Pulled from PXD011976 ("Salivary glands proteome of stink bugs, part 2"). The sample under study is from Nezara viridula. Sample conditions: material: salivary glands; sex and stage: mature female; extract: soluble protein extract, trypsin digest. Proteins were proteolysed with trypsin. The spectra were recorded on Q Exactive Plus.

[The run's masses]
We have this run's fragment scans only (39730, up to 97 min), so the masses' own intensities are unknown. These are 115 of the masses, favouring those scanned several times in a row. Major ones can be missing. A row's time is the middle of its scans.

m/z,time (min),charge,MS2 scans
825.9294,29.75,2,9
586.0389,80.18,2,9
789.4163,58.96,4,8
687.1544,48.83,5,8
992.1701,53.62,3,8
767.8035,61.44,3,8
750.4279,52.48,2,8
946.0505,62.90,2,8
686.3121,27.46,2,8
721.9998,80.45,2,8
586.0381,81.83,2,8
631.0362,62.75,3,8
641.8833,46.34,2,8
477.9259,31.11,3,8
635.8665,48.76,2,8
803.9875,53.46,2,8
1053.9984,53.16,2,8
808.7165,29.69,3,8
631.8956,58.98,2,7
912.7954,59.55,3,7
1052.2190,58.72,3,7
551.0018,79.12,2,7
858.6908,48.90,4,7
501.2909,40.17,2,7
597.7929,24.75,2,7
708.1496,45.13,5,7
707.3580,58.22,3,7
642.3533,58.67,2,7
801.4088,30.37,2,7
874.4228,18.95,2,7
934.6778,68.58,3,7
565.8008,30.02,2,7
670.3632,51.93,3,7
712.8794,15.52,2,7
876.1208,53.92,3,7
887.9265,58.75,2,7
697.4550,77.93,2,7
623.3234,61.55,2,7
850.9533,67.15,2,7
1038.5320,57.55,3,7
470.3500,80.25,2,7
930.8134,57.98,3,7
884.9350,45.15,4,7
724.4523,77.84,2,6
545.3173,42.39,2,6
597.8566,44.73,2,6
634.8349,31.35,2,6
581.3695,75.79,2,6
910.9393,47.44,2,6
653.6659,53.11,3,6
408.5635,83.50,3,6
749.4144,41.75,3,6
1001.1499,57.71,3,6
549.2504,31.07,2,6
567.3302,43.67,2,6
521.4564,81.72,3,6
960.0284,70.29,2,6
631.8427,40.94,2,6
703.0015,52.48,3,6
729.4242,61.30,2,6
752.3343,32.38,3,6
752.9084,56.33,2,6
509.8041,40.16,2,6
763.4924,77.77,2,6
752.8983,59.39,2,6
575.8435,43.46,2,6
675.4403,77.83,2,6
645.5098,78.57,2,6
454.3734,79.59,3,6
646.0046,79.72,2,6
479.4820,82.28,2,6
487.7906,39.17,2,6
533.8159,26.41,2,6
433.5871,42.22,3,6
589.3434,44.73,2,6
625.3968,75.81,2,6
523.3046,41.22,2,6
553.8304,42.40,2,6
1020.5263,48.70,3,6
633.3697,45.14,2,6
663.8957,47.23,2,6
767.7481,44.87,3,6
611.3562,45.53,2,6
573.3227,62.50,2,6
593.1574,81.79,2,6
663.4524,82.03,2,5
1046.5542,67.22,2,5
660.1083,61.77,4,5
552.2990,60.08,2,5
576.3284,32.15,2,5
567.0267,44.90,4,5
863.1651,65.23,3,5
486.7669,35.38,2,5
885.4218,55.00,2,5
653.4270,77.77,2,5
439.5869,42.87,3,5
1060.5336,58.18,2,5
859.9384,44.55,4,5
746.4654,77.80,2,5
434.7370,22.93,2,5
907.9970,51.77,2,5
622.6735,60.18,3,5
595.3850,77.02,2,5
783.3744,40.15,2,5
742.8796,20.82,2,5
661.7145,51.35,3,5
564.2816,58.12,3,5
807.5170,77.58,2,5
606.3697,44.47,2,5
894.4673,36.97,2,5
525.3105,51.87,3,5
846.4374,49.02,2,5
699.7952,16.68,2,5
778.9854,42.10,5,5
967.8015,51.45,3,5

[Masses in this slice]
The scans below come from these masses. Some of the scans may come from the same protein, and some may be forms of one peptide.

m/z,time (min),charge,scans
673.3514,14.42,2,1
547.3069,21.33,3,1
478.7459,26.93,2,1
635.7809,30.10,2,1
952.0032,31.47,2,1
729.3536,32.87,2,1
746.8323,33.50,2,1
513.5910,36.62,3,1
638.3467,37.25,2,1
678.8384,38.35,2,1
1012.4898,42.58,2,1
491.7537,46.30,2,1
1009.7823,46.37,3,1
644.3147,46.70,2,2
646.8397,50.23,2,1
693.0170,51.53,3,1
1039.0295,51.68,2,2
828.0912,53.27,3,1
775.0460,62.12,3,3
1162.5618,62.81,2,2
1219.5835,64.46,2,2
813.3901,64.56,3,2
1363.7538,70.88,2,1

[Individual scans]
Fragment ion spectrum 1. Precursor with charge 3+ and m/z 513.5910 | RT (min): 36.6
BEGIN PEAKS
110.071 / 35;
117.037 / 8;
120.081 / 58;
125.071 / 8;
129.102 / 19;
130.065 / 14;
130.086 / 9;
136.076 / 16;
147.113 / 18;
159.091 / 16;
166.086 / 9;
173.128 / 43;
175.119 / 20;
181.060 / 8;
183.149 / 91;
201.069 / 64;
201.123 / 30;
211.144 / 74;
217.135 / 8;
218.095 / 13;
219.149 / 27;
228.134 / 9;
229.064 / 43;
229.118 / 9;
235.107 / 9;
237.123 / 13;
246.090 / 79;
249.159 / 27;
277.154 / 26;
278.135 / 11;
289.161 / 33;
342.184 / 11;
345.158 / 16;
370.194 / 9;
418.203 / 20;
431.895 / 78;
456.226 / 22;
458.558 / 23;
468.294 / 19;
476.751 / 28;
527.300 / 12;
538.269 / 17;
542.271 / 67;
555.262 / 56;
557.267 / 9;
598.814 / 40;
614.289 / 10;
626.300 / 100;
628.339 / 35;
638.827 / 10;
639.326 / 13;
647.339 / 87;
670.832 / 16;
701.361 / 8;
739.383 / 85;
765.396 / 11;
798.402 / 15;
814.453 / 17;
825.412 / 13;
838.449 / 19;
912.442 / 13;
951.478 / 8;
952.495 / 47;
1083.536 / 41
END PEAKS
Best hit: MNPLMNVIAHENR
Confidence in the match: 0.99
Fragment assignments:
Imm-H	110.071
y1	175.119
int PL-CO	183.149
int PL	211.144
a2	218.095
b2-NH3	229.064
b2	246.090
y4 2+	278.135
y2	289.161
int PLM	342.184
int MNV	345.158
y6 2+	370.194
y3	418.203
y11 3+	431.895
b4	456.226
y8 2+	476.751
y9 2+	542.271
y4	555.262
y10 2+	598.814
y5	626.300
y11-NH3 2+	638.827
y11-NH3 2+ 13C	639.326
y11 2+	647.339
y6	739.383
y7	838.449
y8	952.495
y9	1083.536

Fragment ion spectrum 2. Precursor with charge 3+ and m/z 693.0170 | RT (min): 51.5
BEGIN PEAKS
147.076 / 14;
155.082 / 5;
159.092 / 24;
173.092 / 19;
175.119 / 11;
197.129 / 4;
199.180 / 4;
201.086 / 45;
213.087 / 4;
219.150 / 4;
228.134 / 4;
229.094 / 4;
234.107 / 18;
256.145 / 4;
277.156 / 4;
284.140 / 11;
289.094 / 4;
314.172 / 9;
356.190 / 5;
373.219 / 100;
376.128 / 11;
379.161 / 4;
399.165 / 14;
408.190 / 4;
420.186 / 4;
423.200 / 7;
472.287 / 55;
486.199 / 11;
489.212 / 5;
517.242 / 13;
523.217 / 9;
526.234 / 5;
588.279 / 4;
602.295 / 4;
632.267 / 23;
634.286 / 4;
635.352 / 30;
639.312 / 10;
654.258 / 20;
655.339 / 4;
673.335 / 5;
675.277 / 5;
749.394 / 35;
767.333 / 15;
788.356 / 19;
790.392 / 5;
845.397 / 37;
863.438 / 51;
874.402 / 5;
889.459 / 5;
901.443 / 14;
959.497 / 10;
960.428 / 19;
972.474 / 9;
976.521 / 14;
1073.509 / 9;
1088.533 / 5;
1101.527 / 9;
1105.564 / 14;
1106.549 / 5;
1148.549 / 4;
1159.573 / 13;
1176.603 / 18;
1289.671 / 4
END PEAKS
Best hit: AEVSC(cam)QLLAELNNYVPTR
Confidence in the match: 0.99
Fragment assignments:
a2	173.092
y1	175.119
int VP	197.129
b2	201.086
y4-NH3 2+	228.134
int NN	229.094
int C(cam)Q	289.094
int LAE	314.172
y3-NH3	356.190
y3	373.219
int SC(cam)Q	376.128
y4	472.287
int SC(cam)QL	489.212
y5	635.352
b6	675.277
y6	749.394
b7	788.356
y7	863.438
y15 2+	889.459
b8	901.443
y8-NH3	959.497
b9	972.474
y8	976.521
y9-NH3	1088.533
b10	1101.527
y9	1105.564
y10-NH3	1159.573
y10	1176.603
y11	1289.671

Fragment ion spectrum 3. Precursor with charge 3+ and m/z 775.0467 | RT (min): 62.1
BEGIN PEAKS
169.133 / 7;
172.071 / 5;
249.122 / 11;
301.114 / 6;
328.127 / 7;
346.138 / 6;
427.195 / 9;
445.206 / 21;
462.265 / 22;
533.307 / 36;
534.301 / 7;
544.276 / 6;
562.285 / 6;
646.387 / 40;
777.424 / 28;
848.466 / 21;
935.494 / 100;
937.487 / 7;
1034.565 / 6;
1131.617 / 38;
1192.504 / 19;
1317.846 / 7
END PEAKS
Best hit: EFSVVDTNGENPVSAMIASISR
Confidence in the match: 0.90
Fragment assignments:
int NG	172.071
a2	249.122
int NGE	301.114
b3-H2O	346.138
b4-H2O	445.206
y4	462.265
y5	533.307
b5-H2O	544.276
b5	562.285
y6	646.387
y7	777.424
y8	848.466
y9	935.494
y10	1034.565
y11	1131.617
b11	1192.504

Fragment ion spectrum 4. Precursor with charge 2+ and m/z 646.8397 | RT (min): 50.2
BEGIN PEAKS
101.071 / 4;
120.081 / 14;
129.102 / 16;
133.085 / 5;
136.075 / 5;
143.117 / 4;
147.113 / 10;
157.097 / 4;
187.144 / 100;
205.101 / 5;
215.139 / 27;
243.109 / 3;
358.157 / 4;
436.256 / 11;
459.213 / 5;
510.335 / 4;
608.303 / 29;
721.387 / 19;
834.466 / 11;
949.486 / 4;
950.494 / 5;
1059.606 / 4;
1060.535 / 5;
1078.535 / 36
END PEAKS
Best hit: TIEDLLGDFAAK
Confidence in the match: 0.99
Fragment assignments:
Imm-F	120.081
y1-H2O	129.102
y1	147.113
a2	187.144
b2	215.139
y4	436.256
b4	459.213
y6	608.303
y7	721.387
y8	834.466
y10-H2O	1060.535
y10	1078.535

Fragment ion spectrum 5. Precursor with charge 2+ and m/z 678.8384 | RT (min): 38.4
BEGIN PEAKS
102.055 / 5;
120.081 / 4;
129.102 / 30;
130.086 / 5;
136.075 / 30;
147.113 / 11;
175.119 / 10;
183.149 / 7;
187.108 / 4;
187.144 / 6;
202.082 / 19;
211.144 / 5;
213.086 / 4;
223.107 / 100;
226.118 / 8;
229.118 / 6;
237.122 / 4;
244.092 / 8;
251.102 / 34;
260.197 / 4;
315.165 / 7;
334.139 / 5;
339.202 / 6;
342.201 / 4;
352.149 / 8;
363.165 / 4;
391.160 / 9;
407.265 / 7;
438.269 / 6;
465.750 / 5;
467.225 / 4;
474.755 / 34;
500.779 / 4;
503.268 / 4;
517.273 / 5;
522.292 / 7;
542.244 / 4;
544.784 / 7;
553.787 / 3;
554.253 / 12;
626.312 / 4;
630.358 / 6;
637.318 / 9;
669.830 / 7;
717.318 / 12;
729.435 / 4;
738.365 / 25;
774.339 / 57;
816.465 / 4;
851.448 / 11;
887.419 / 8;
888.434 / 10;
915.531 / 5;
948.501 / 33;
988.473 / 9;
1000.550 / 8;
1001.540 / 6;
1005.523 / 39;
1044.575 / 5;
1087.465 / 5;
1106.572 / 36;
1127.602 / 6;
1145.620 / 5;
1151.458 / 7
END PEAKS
Best hit: SYTGPLTDDFIK
Confidence in the match: 0.99
Fragment assignments:
Imm-F	120.081
y1-H2O	129.102
y1-NH3	130.086
Imm-Y	136.075
y1	147.113
int PL-CO	183.149
int PL	211.144
a2	223.107
b2	251.102
y2	260.197
b3-H2O	334.139
b3	352.149
b4-H2O	391.160
y3	407.265
y8-H2O 2+	465.750
y8 2+	474.755
y9 2+	503.268
y4	522.292
int PLTDD	542.244
y10-H2O 2+	544.784
y10 2+	553.787
y11-H2O 2+	626.312
y5	637.318
parent-H2O 2+	669.830
y6	738.365
y7	851.448
y8	948.501
y9	1005.523
y10	1106.572
Probably mixed in: KYPQLVSVETIGYSYER (3+), giving y1 175.119, y3 467.225, b4 517.273, y4 554.253, b5 630.358, y5 717.318, y6 774.339, b7 816.465, y7 887.419, b8 915.531, y8 988.473, b9 1044.575, b10 1145.620

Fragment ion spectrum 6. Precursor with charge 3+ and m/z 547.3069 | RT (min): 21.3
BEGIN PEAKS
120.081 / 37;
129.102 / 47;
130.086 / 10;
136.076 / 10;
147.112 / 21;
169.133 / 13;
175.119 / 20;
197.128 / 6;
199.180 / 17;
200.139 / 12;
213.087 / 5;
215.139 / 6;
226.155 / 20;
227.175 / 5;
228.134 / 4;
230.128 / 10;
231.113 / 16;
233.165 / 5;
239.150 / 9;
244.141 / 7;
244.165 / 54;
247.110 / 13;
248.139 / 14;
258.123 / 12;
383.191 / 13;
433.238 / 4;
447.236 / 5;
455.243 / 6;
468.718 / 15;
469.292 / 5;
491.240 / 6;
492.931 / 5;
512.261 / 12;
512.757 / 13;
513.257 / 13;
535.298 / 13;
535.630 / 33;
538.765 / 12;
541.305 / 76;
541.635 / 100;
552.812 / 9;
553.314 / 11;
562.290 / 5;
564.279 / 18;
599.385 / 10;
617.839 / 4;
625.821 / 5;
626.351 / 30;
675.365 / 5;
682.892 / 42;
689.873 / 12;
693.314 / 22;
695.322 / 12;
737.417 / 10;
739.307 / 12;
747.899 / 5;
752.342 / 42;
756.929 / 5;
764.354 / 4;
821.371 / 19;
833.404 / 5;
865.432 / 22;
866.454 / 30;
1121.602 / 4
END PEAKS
Best hit: QFLFRPHDVQKPK
Confidence in the match: 0.99
Fragment assignments:
Imm-F	120.081
y1-H2O	129.102
y1-NH3	130.086
y1	147.112
int VQ-CO	200.139
y2-H2O	226.155
int VQ	228.134
y2	244.165
a2	248.139
b2-H2O	258.123
b7-NH3 2+	455.243
b8-H2O 2+	512.261
b8-NH3 2+	512.757
b8-NH3 2+ 13C	513.257
parent-H2O 3+	541.305
parent-NH3 3+	541.635
y9 2+	552.812
y9 2+ 13C	553.314
b9-NH3 2+	562.290
y5	599.385
y10-NH3 2+	617.839
b10-H2O 2+	625.821
y10 2+	626.351
b5-NH3	675.365
y11 2+	682.892
b11-H2O 2+	689.873

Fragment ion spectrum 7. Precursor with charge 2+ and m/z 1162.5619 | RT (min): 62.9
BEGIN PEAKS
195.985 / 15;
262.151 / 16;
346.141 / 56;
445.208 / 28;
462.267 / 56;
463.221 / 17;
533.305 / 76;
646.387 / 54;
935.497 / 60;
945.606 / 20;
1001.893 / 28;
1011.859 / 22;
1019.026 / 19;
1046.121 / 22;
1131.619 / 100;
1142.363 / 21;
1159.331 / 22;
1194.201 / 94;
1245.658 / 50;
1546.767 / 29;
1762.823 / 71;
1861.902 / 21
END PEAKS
Compared with scan 3, the neutral mass is about 0.99 Da heavier. Recurring here: that scan's y4, y5, y6, y9 and y11.
Best hit: EFSVVDTN(deam)GENPVSAMIASISR
Confidence in the match: 0.80
Fragment assignments:
y2	262.151
b3-H2O	346.141
b4-H2O	445.208
y4	462.267
b4	463.221
y5	533.305
y6	646.387
y9	935.497
y11	1131.619
y12	1245.658
y15	1546.767
y17	1762.823
y18	1861.902

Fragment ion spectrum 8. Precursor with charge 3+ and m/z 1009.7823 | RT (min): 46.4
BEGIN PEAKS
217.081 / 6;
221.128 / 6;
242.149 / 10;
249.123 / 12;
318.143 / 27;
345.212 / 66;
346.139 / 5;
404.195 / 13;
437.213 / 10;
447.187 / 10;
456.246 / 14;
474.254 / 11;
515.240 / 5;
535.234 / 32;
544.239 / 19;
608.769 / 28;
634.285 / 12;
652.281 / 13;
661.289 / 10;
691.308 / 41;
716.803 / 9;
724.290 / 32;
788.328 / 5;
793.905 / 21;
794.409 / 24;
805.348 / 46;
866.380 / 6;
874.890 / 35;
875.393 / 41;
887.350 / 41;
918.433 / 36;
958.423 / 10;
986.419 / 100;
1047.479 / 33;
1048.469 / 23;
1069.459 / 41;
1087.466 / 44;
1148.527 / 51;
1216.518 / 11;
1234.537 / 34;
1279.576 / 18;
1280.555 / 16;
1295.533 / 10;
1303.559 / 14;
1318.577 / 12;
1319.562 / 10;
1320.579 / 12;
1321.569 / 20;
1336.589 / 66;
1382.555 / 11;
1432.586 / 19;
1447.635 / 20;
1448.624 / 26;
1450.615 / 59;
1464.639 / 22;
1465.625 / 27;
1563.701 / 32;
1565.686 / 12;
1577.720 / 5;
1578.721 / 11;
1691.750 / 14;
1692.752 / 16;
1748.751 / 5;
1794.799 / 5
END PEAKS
Best hit: HGLEDGDYVTFSEIQGMTELNGC(cam)EPTK
Confidence in the match: 0.99
Fragment assignments:
int SE	217.081
int TF-CO	221.128
int IQ	242.149
int TF	249.123
y3	345.212
b4	437.213
y4-H2O	456.246
y4	474.254
y9-H2O 2+	515.240
b10-H2O 2+	535.234
b10 2+	544.239
b11-H2O 2+	608.769
y5	634.285
b12-H2O 2+	652.281
b12 2+	661.289
y6	691.308
b13-H2O 2+	716.803
b7	724.290
y7-NH3	788.328
y7	805.348
b16-NH3 2+	866.380
b16 2+	874.890
b16 2+ 13C	875.393
b8	887.350
y8	918.433
a9	958.423
b9	986.419
y9	1047.479
b10-H2O	1069.459
b10	1087.466
y10	1148.527
b11-H2O	1216.518
b11	1234.537
y11	1279.576
b12-H2O	1303.559
y12-H2O	1318.577
y12-NH3	1319.562
b12	1321.569
y12	1336.589
b13-H2O	1432.586
y13-NH3	1447.635
b13	1450.615
y13	1464.639
b14	1563.701
y14	1577.720
b15	1691.750
b15 13C	1692.752
b16	1748.751

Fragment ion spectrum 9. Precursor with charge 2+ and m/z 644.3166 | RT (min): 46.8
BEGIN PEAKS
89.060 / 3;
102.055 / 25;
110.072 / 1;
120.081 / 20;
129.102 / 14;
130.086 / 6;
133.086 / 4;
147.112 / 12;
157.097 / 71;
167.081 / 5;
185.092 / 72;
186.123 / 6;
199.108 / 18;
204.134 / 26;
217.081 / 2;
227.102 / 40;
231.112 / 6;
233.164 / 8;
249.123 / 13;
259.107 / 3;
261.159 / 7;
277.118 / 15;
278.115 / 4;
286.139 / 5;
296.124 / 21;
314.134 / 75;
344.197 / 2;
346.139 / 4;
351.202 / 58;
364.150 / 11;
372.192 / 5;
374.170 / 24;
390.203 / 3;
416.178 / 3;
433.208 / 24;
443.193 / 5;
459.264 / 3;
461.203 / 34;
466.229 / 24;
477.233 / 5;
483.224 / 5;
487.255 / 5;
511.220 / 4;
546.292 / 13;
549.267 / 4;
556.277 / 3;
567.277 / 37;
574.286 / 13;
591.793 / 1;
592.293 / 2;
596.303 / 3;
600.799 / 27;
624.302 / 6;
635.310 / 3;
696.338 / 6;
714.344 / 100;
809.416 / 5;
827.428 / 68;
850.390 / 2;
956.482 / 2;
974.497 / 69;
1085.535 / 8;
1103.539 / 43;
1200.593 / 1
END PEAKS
Best hit: SPEFIFTDFGK
Confidence in the match: 0.99
Fragment assignments:
Imm-E	102.055
Imm-F	120.081
y1-H2O	129.102
y1-NH3	130.086
y1	147.112
a2	157.097
b2-H2O	167.081
b2	185.092
y2-H2O	186.123
int PE-CO	199.108
y2	204.134
int TD	217.081
int PE	227.102
int FT-H2O	231.112
int FI-CO	233.164
int FT	249.123
int EF-H2O	259.107
int FI	261.159
int EF	277.118
a3	286.139
b3-H2O	296.124
b3	314.134
int FTD-H2O	346.139
y3	351.202
int FTD	364.150
int EFI-H2O	372.192
int PEF	374.170
int EFI	390.203
a4	433.208
b4-H2O	443.193
b4	461.203
y4	466.229
int IFTD	477.233
int PEFI	487.255
int FTDF	511.220
a5	546.292
y5-H2O	549.267
b5-H2O	556.277
y5	567.277
b5	574.286
y10-H2O 2+	591.793
y10-H2O 2+ 13C	592.293
y10 2+	600.799
parent-H2O 2+	635.310
y6-H2O	696.338
y6	714.344
y7-H2O	809.416
y7	827.428
y8-H2O	956.482
y8	974.497
y9-H2O	1085.535
y9	1103.539
y10	1200.593

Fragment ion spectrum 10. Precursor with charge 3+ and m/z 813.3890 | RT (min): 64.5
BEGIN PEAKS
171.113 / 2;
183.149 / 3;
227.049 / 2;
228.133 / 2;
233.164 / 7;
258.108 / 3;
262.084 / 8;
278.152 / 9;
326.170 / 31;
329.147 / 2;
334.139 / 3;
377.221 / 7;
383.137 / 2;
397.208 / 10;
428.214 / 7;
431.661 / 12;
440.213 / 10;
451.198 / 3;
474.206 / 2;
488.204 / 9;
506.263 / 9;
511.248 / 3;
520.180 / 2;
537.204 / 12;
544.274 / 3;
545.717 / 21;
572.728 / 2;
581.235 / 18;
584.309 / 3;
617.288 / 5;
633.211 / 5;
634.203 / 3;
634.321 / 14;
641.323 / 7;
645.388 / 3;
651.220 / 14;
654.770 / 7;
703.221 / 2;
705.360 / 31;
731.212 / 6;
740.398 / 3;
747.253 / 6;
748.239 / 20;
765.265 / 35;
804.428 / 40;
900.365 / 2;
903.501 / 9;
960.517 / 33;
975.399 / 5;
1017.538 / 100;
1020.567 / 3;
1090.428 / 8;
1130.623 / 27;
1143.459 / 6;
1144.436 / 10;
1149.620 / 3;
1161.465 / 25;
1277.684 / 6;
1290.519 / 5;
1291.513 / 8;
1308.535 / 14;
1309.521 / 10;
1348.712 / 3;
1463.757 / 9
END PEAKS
Best hit: TC(cam)SGNMNPIDAFIGGVVAQEVMK
Confidence in the match: 0.99
Fragment assignments:
int IG	171.113
int IGG	228.133
int QE	258.108
b2	262.084
y2	278.152
int PID	326.170
int AQE	329.147
int DAF	334.139
y3	377.221
int PIDA	397.208
int VAQE	428.214
int NPID	440.213
y4	506.263
b5	520.180
int PIDAF	544.274
b6-H2O	633.211
y5	634.321
b6	651.220
y6	705.360
b7-H2O	747.253
b7-NH3	748.239
b7	765.265
y7	804.428
y8	903.501
y9	960.517
b9	975.399
y10	1017.538
b10	1090.428
y11	1130.623
b11-H2O	1143.459
b11-NH3	1144.436
b11	1161.465
y12	1277.684
b12-H2O	1290.519
b12-NH3	1291.513
b12	1308.535
y14	1463.757

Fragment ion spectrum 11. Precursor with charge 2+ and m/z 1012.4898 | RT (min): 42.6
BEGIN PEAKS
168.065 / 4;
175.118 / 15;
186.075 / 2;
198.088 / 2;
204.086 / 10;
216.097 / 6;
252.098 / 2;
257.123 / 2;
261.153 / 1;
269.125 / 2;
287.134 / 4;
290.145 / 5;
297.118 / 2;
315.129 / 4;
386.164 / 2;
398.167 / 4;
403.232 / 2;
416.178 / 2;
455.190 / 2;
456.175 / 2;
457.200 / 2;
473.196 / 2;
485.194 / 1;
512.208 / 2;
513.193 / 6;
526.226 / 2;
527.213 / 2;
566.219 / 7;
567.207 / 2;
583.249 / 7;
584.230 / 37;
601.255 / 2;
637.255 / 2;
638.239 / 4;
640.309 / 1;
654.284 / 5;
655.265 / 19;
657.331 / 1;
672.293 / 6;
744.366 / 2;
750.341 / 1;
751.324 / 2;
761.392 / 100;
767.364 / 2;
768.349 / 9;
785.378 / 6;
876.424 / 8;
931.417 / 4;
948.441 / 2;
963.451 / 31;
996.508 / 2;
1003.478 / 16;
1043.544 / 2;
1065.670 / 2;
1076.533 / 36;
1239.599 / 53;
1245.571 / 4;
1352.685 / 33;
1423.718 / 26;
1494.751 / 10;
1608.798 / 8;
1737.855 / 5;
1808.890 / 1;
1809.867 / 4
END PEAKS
Best hit: QSAENAALYLSDPNFIDR
Confidence in the match: 0.99
Fragment assignments:
y1	175.118
b2-H2O	198.088
b2	216.097
int NAA	257.123
b3-H2O	269.125
b3	287.134
y2	290.145
int AEN-H2O	297.118
int AEN	315.129
int AENA	386.164
b4-H2O	398.167
y3	403.232
b4	416.178
b5-H2O	512.208
b5-NH3	513.193
b6-H2O	583.249
b6-NH3	584.230
b6	601.255
b7-H2O	654.284
b7-NH3	655.265
b7	672.293
y6-NH3	744.366
y6	761.392
b8-H2O	767.364
b8-NH3	768.349
b8	785.378
y7	876.424
b9-NH3	931.417
b9	948.441
y8	963.451
parent-H2O 2+	1003.478
y9	1076.533
y10	1239.599
b12-H2O	1245.571
y11	1352.685
y12	1423.718
y13	1494.751
y14	1608.798
y15	1737.855
y16	1808.890

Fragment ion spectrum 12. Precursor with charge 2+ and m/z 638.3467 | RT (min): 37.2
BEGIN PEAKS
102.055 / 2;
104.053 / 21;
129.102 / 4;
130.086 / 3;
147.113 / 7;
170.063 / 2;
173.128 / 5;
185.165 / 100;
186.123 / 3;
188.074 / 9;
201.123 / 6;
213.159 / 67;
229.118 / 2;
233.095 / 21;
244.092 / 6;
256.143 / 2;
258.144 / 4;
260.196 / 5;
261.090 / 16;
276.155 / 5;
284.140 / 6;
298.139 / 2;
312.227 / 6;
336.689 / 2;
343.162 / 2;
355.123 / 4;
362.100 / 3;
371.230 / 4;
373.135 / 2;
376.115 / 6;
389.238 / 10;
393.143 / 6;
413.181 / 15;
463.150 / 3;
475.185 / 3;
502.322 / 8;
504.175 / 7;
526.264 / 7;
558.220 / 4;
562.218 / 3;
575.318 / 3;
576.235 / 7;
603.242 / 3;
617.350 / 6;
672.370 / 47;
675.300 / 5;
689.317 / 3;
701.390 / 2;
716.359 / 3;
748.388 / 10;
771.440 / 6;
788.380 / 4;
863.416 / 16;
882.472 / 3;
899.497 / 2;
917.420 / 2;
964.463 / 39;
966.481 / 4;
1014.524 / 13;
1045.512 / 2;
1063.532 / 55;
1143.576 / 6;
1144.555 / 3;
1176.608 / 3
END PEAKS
Best hit: VIVTDMDLIEK
Confidence in the match: 0.99
Fragment assignments:
Imm-E	102.055
Imm-M	104.053
y1-H2O	129.102
y1-NH3	130.086
y1	147.113
int VT-CO	173.128
a2	185.165
int VT	201.123
b2	213.159
int DL	229.118
y2-H2O	258.144
y2	276.155
b3	312.227
int DMD	362.100
y3-H2O	371.230
y3	389.238
int TDMD	463.150
int DMDL	475.185
y4	502.322
y5	617.350
y6	748.388
y7	863.416
y8	964.463
y9-H2O	1045.512
y9	1063.532
y10	1176.608
Probably mixed in: MEDQVPWELK (2+), giving y2 260.196, b2 261.090, b3 376.115, b4 504.175, y4 575.318, b5 603.242, y5 672.370, y6 771.440, y7 899.497, y8 1014.524

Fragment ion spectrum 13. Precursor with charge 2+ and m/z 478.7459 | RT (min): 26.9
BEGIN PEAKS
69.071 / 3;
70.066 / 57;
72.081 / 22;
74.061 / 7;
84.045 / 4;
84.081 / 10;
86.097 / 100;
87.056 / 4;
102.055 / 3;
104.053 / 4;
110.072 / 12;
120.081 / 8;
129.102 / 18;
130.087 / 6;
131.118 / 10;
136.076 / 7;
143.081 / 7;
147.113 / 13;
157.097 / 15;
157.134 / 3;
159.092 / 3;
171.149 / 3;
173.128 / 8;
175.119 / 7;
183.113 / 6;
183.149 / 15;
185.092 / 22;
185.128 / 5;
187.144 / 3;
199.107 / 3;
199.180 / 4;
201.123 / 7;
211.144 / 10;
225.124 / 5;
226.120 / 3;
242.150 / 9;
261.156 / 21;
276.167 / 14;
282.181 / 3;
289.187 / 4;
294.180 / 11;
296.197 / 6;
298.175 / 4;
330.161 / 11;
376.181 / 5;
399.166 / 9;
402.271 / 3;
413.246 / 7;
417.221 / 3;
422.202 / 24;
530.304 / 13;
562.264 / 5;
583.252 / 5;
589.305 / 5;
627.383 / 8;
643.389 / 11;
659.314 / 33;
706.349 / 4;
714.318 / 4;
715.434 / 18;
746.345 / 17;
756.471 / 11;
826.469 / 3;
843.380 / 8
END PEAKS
Best hit: LPSPWDNK
Confidence in the match: 0.99
Fragment assignments:
Imm-P	70.066
Imm-K-NH3	84.081
Imm-L/I	86.097
Imm-N	87.056
y1-H2O	129.102
y1-NH3	130.087
y1	147.113
int PS-CO	157.097
Imm-W	159.092
a2	183.149
int PS	185.092
b2	211.144
y2	261.156
b3	298.175
y5 2+	330.161
y3	376.181
int PWD	399.166
y7 2+	422.202
y4	562.264
int PSPWD	583.252
y5	659.314
y6	746.345

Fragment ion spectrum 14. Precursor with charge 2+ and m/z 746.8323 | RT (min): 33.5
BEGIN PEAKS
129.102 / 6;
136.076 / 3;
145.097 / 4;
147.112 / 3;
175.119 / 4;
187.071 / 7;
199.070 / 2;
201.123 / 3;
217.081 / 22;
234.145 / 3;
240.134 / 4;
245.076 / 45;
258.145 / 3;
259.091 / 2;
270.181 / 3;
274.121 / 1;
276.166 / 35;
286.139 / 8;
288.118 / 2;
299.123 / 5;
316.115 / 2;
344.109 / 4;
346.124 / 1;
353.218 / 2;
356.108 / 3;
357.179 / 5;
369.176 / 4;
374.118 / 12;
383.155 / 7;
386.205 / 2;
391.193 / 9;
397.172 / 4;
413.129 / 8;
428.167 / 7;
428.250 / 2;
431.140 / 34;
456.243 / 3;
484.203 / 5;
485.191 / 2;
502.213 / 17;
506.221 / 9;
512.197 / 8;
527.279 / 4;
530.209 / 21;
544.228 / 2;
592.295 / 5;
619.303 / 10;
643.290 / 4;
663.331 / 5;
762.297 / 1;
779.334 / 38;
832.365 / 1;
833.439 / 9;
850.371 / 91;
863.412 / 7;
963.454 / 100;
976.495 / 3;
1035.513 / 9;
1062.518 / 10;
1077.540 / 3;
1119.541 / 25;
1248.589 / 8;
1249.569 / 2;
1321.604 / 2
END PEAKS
Best hit: DEEGVIAC(cam)LDDTR
Confidence in the match: 0.99
Fragment assignments:
y1	175.119
int EG	187.071
a2	217.081
b2	245.076
int EE	259.091
int GVI	270.181
int C(cam)L	274.121
y2	276.166
int EGV	286.139
int EEG	316.115
a3	346.124
b3-H2O	356.108
b3	374.118
y3	391.193
b4-H2O	413.129
b4	431.140
a5	502.213
y4	506.221
b5-H2O	512.197
b5	530.209
y5	619.303
b6	643.290
y6	779.334
y7-H2O	832.365
y7	850.371
y8	963.454
y9	1062.518
y10	1119.541
y11	1248.589

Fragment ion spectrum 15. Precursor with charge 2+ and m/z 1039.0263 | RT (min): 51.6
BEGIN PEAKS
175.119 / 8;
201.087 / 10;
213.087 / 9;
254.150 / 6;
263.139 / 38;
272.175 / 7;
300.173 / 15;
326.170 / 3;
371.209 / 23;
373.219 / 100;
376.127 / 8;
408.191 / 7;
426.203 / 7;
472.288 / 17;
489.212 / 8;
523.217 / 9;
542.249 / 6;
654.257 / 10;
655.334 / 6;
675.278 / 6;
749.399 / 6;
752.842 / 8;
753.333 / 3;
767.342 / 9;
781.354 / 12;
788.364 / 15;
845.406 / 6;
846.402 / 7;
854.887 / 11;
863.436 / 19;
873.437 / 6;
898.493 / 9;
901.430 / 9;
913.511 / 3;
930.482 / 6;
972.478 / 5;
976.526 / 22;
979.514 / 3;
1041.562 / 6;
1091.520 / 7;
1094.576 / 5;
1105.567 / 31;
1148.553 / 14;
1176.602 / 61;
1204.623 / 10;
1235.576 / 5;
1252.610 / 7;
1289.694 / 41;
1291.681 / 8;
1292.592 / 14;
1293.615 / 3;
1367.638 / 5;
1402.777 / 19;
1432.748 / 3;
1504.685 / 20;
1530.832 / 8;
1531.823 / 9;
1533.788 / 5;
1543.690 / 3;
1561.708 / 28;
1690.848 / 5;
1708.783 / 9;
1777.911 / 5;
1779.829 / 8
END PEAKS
Same neutral mass as scan 2, at another charge and at about the same time. Recurring here: that scan's y3, y4, y6, y7, y8, y9, y10 and y11.
Best hit: AEVSC(cam)QLLAELNNYVPTR
Confidence in the match: 0.99
Fragment assignments:
y1	175.119
b2	201.087
int YV	263.139
y3	373.219
int SC(cam)Q	376.127
y4	472.288
int SC(cam)QL	489.212
b6	675.278
y6	749.399
b7	788.364
y7-NH3	846.402
y7	863.436
b8	901.430
y16-NH3 2+	930.482
b9	972.478
y8	976.526
y9	1105.567
y10	1176.602
y11	1289.694
y12	1402.777
y13	1530.832
y13 13C	1531.823
y14	1690.848
y15	1777.911
Probably mixed in: AFPDITDLYQTVQVAGNPK (2+), giving b8 873.437, y9 913.511, y13 1432.748, y14 1533.788

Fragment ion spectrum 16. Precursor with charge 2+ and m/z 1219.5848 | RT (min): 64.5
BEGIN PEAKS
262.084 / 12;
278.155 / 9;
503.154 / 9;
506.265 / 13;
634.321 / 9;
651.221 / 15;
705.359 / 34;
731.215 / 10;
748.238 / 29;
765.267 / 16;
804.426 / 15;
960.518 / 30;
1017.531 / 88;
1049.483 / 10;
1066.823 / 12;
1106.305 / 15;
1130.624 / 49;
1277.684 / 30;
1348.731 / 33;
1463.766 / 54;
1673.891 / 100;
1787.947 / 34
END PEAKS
The same neutral mass as scan 10, in a different charge state and at about the same time. Shared peaks include scan 10's y5, y6, y7, y9, y10, y11, y12 and y14.
Best hit: TC(cam)SGNMNPIDAFIGGVVAQEVMK
Confidence in the match: 0.99
Fragment assignments:
b2	262.084
y2	278.155
b5-NH3	503.154
y4	506.265
y5	634.321
b6	651.221
y6	705.359
b7-NH3	748.238
b7	765.267
y7	804.426
y9	960.518
y10	1017.531
y11	1130.624
y12	1277.684
y13	1348.731
y14	1463.766
y16	1673.891
y17	1787.947

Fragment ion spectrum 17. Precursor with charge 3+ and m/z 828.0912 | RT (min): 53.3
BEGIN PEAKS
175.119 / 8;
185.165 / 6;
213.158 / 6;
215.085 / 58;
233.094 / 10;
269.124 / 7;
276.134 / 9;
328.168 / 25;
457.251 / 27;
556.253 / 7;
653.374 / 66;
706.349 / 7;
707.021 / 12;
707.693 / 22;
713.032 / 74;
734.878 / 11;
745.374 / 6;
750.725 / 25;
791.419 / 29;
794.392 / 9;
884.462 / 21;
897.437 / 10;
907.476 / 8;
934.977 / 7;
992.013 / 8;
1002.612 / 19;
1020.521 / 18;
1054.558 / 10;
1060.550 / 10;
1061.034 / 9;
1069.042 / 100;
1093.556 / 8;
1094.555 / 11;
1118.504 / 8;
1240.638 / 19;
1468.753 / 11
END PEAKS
Best hit: MTLPGNTWLEVWDSAKPVPANR
Confidence in the match: 0.99
Fragment assignments:
y1	175.119
b2-H2O	215.085
b2	233.094
int PGN	269.124
b3-H2O	328.168
y4	457.251
int PGNTW	556.253
y6	653.374
y19 3+	713.032
y13 2+	734.878
y20 3+	750.725
y14 2+	791.419
y15 2+	884.462
y16 2+	934.977
y17 2+	992.013
y18 2+	1020.521
y10	1054.558
y19 2+	1069.042
y11	1240.638
y13	1468.753

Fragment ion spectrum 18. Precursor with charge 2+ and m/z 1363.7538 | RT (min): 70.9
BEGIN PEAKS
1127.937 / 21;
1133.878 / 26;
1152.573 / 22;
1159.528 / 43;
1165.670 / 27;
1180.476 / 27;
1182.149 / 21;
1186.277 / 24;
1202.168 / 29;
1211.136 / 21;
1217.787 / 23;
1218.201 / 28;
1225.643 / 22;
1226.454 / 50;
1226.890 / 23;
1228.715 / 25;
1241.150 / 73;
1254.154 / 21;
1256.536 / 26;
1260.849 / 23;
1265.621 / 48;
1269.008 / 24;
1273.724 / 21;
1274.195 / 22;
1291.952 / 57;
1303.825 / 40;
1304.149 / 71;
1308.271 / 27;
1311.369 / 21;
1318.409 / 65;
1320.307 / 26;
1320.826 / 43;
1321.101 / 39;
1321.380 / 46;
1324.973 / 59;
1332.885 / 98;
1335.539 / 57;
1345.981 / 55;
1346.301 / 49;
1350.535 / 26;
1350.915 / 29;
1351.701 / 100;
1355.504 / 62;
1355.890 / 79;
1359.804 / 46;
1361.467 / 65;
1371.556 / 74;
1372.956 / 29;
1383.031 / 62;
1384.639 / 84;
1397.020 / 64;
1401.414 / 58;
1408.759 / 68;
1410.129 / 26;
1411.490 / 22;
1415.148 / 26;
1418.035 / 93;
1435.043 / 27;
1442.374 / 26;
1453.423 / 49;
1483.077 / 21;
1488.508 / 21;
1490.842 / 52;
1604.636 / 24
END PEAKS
Best hit: not identified

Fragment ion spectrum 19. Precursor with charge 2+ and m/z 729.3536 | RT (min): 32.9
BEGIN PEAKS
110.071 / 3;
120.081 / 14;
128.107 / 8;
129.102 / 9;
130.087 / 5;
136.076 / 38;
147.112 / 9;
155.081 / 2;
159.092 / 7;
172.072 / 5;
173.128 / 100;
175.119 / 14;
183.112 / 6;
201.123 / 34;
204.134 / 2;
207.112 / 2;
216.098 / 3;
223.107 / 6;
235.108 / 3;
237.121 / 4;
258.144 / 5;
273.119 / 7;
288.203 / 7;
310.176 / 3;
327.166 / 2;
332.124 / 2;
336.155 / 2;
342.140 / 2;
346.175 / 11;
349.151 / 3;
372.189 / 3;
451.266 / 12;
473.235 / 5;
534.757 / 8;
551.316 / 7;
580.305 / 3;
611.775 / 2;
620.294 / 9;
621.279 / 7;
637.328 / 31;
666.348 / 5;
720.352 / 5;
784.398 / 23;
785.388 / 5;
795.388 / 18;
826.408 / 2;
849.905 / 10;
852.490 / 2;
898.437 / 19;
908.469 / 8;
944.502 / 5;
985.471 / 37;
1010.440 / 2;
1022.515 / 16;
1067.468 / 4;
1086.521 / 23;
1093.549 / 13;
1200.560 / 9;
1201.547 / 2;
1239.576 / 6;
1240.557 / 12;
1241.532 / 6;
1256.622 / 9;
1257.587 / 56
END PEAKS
Best hit: SIGNTSNFGEYIR
Confidence in the match: 0.99
Fragment assignments:
Imm-F	120.081
Imm-Y	136.076
int GN	172.072
a2	173.128
y1	175.119
b2-H2O	183.112
b2	201.123
int NT	216.098
b3	258.144
int GNT	273.119
y2	288.203
int SNF	349.151
b4	372.189
y3	451.266
b5	473.235
y9-H2O 2+	534.757
y4	580.305
y5	637.328
parent-H2O 2+	720.352
y6	784.398
y7	898.437
y8	985.471
y9	1086.521
y10	1200.560
y11-H2O	1239.576
y11-NH3	1240.557
y11	1257.587

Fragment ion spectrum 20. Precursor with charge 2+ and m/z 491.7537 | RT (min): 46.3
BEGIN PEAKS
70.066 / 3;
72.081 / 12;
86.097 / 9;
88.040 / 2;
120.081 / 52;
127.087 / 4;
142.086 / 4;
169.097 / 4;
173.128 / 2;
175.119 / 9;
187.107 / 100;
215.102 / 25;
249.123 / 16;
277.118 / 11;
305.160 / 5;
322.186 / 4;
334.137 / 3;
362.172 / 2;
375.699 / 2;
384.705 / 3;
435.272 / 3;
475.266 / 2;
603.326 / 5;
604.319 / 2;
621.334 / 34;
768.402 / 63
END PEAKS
Best hit: DVFEGLFR
Confidence in the match: 0.99
Fragment assignments:
Imm-V	72.081
Imm-L/I	86.097
a1	88.040
Imm-F	120.081
y1	175.119
a2	187.107
b2	215.102
int FE-CO	249.123
int FE	277.118
y2-NH3	305.160
y2	322.186
int FEG	334.137
b3	362.172
y6-H2O 2+	375.699
y6 2+	384.705
y3	435.272
y4-NH3	475.266
y5-H2O	603.326
y5	621.334
y6	768.402

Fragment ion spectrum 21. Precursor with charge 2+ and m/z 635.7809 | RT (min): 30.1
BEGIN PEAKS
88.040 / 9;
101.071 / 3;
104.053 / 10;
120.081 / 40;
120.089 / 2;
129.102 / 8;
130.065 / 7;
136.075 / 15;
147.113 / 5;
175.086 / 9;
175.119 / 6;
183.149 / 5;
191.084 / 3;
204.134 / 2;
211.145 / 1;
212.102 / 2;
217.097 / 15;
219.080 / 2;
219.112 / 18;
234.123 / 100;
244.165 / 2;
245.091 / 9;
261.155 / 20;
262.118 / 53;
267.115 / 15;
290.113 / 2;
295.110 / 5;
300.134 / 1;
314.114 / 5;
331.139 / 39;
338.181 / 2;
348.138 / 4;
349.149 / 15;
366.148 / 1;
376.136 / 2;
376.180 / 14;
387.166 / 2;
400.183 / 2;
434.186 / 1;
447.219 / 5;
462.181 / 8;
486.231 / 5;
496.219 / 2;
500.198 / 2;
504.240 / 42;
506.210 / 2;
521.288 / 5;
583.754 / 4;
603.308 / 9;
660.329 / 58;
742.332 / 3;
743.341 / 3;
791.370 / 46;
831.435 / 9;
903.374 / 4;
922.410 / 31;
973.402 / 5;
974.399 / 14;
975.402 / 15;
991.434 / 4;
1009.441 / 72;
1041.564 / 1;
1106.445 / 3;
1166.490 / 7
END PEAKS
Best hit: NFSMMGVGADGGK
Confidence in the match: 0.99
Fragment assignments:
Imm-D	88.040
Imm-M	104.053
Imm-F	120.081
y1-H2O	129.102
y1	147.113
int SM-CO	191.084
y2	204.134
int SM	219.080
a2	234.123
b2-NH3	245.091
y3	261.155
b2	262.118
b3-H2O	331.139
int FSM-H2O	348.138
b3	349.149
int FSM	366.148
y4	376.180
y5	447.219
b4-H2O	462.181
y6-H2O	486.231
y11-H2O 2+	496.219
y6	504.240
y7	603.308
y8	660.329
y9	791.370
y10	922.410
y11-H2O	991.434
y11	1009.441
b12-H2O	1106.445

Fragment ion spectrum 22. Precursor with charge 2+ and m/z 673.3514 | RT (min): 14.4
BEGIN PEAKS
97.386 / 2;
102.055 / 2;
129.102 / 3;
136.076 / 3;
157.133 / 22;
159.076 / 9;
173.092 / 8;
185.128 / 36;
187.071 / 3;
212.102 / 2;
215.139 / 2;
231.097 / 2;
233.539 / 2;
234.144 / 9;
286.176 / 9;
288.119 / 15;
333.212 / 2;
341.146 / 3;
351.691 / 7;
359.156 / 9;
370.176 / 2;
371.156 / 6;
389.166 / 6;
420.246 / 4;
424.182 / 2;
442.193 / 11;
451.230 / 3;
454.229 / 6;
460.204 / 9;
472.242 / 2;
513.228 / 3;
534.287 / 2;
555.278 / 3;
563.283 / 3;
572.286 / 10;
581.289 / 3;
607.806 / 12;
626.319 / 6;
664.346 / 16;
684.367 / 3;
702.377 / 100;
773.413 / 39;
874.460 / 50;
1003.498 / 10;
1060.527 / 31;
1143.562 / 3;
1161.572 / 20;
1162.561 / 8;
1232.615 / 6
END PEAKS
Best hit: IATGETAPANSVSK
Confidence in the match: 0.99
Fragment assignments:
Imm-E	102.055
y1-H2O	129.102
a2	157.133
int TG	159.076
int AT	173.092
b2	185.128
int GE	187.071
int ET	231.097
y2	234.144
b3	286.176
int TGE	288.119
y3	333.212
y7 2+	351.691
int ATGE	359.156
int TGET	389.166
y4	420.246
b5-H2O	454.229
b5	472.242
y5	534.287
b6-H2O	555.278
y12-H2O 2+	572.286
y12 2+	581.289
y13-H2O 2+	607.806
b7-H2O	626.319
parent-H2O 2+	664.346
y7-H2O	684.367
y7	702.377
y8	773.413
y9	874.460
y10	1003.498
y11	1060.527
y12-H2O	1143.562
y12	1161.572
y13	1232.615

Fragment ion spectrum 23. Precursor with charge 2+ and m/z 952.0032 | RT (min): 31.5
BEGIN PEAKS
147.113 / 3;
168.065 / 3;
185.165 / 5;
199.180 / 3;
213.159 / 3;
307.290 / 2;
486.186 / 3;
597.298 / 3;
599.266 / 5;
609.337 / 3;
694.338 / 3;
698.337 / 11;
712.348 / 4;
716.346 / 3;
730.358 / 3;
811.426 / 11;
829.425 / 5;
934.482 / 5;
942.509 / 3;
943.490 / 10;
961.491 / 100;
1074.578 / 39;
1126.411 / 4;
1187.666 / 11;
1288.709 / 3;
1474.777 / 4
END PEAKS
Best hit: LVSEGETILPGGSTGSIASK
Confidence in the match: 0.90
Fragment assignments:
y1	147.113
a2	185.165
b2	213.159
b7-H2O	698.337
b7	716.346
b8-H2O	811.426
b8	829.425
b9	942.509
parent-NH3 2+	943.490
y11	961.491
y12	1074.578
y13	1187.666
y14	1288.709
y16	1474.777

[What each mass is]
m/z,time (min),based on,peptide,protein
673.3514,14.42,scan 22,IATGETAPANSVSK,E1 ubiquitin-activating enzyme (A0A9P0MUI2)
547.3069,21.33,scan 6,QFLFRPHDVQKPK,E1 ubiquitin-activating enzyme (A0A9P0MUI2)
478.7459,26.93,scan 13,LPSPWDNK,E1 ubiquitin-activating enzyme (A0A9P0MUI2)
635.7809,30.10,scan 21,NFSMMGVGADGGK,E1 ubiquitin-activating enzyme (A0A9P0MUI2)
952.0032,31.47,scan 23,LVSEGETILPGGSTGSIASK,Rab3 GTPase-activating protein catalytic subunit (A0A9P0H5V8)
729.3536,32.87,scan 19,SIGNTSNFGEYIR,E1 ubiquitin-activating enzyme (A0A9P0MUI2)
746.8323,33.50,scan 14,DEEGVIAC(cam)LDDTR,E1 ubiquitin-activating enzyme (A0A9P0MUI2)
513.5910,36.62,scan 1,MNPLMNVIAHENR,E1 ubiquitin-activating enzyme (A0A9P0MUI2)
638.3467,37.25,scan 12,VIVTDMDLIEK,E1 ubiquitin-activating enzyme (A0A9P0MUI2)
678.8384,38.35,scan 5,SYTGPLTDDFIK,E1 ubiquitin-activating enzyme (A0A9P0MUI2)
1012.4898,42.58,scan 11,QSAENAALYLSDPNFIDR,E1 ubiquitin-activating enzyme (A0A9P0MUI2)
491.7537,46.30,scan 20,DVFEGLFR,E1 ubiquitin-activating enzyme (A0A9P0MUI2)
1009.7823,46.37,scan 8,HGLEDGDYVTFSEIQGMTELNGC(cam)EPTK,E1 ubiquitin-activating enzyme (A0A9P0MUI2)
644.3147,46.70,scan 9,SPEFIFTDFGK,E1 ubiquitin-activating enzyme (A0A9P0MUI2)
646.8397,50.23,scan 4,TIEDLLGDFAAK,Rab3 GTPase-activating protein catalytic subunit (A0A9P0H5V8)
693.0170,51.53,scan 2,AEVSC(cam)QLLAELNNYVPTR,E1 ubiquitin-activating enzyme (A0A9P0MUI2)
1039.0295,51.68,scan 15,AEVSC(cam)QLLAELNNYVPTR,E1 ubiquitin-activating enzyme (A0A9P0MUI2)
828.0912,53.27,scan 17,MTLPGNTWLEVWDSAKPVPANR,Rab3 GTPase-activating protein catalytic subunit (A0A9P0H5V8)
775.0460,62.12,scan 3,EFSVVDTNGENPVSAMIASISR,E1 ubiquitin-activating enzyme (A0A9P0MUI2)
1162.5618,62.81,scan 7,EFSVVDTN(deam)GENPVSAMIASISR (uncertain),"E1 ubiquitin-activating enzyme (A0A9P0MUI2), if the peptide is right"
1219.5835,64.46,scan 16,TC(cam)SGNMNPIDAFIGGVVAQEVMK,E1 ubiquitin-activating enzyme (A0A9P0MUI2)
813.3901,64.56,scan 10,TC(cam)SGNMNPIDAFIGGVVAQEVMK,E1 ubiquitin-activating enzyme (A0A9P0MUI2)
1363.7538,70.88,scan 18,unknown,-

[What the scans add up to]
- Scans 1, 2, 3, 5, 6, 8, 9, 10, 11, 12, 13, 14, 15, 16, 19, 20, 21 and 22: 16 peptides of E1 ubiquitin-activating enzyme (NEZAVI_LOCUS12455, A0A9P0MUI2). These scans cover residues 20-33, 128-157, 205-266, 276-288, 312-322, 346-353, 386-408, 481-504, 510-522, 533-545 and 644-669 of its 1047 residues. Scan 7 may belong here too.
- Scans 4, 17 and 23: 3 peptides of Rab3 GTPase-activating protein catalytic subunit (NEZAVI_LOCUS6179, A0A9P0H5V8). These scans cover residues 346-357, 661-682 and 798-817 of its 900 residues.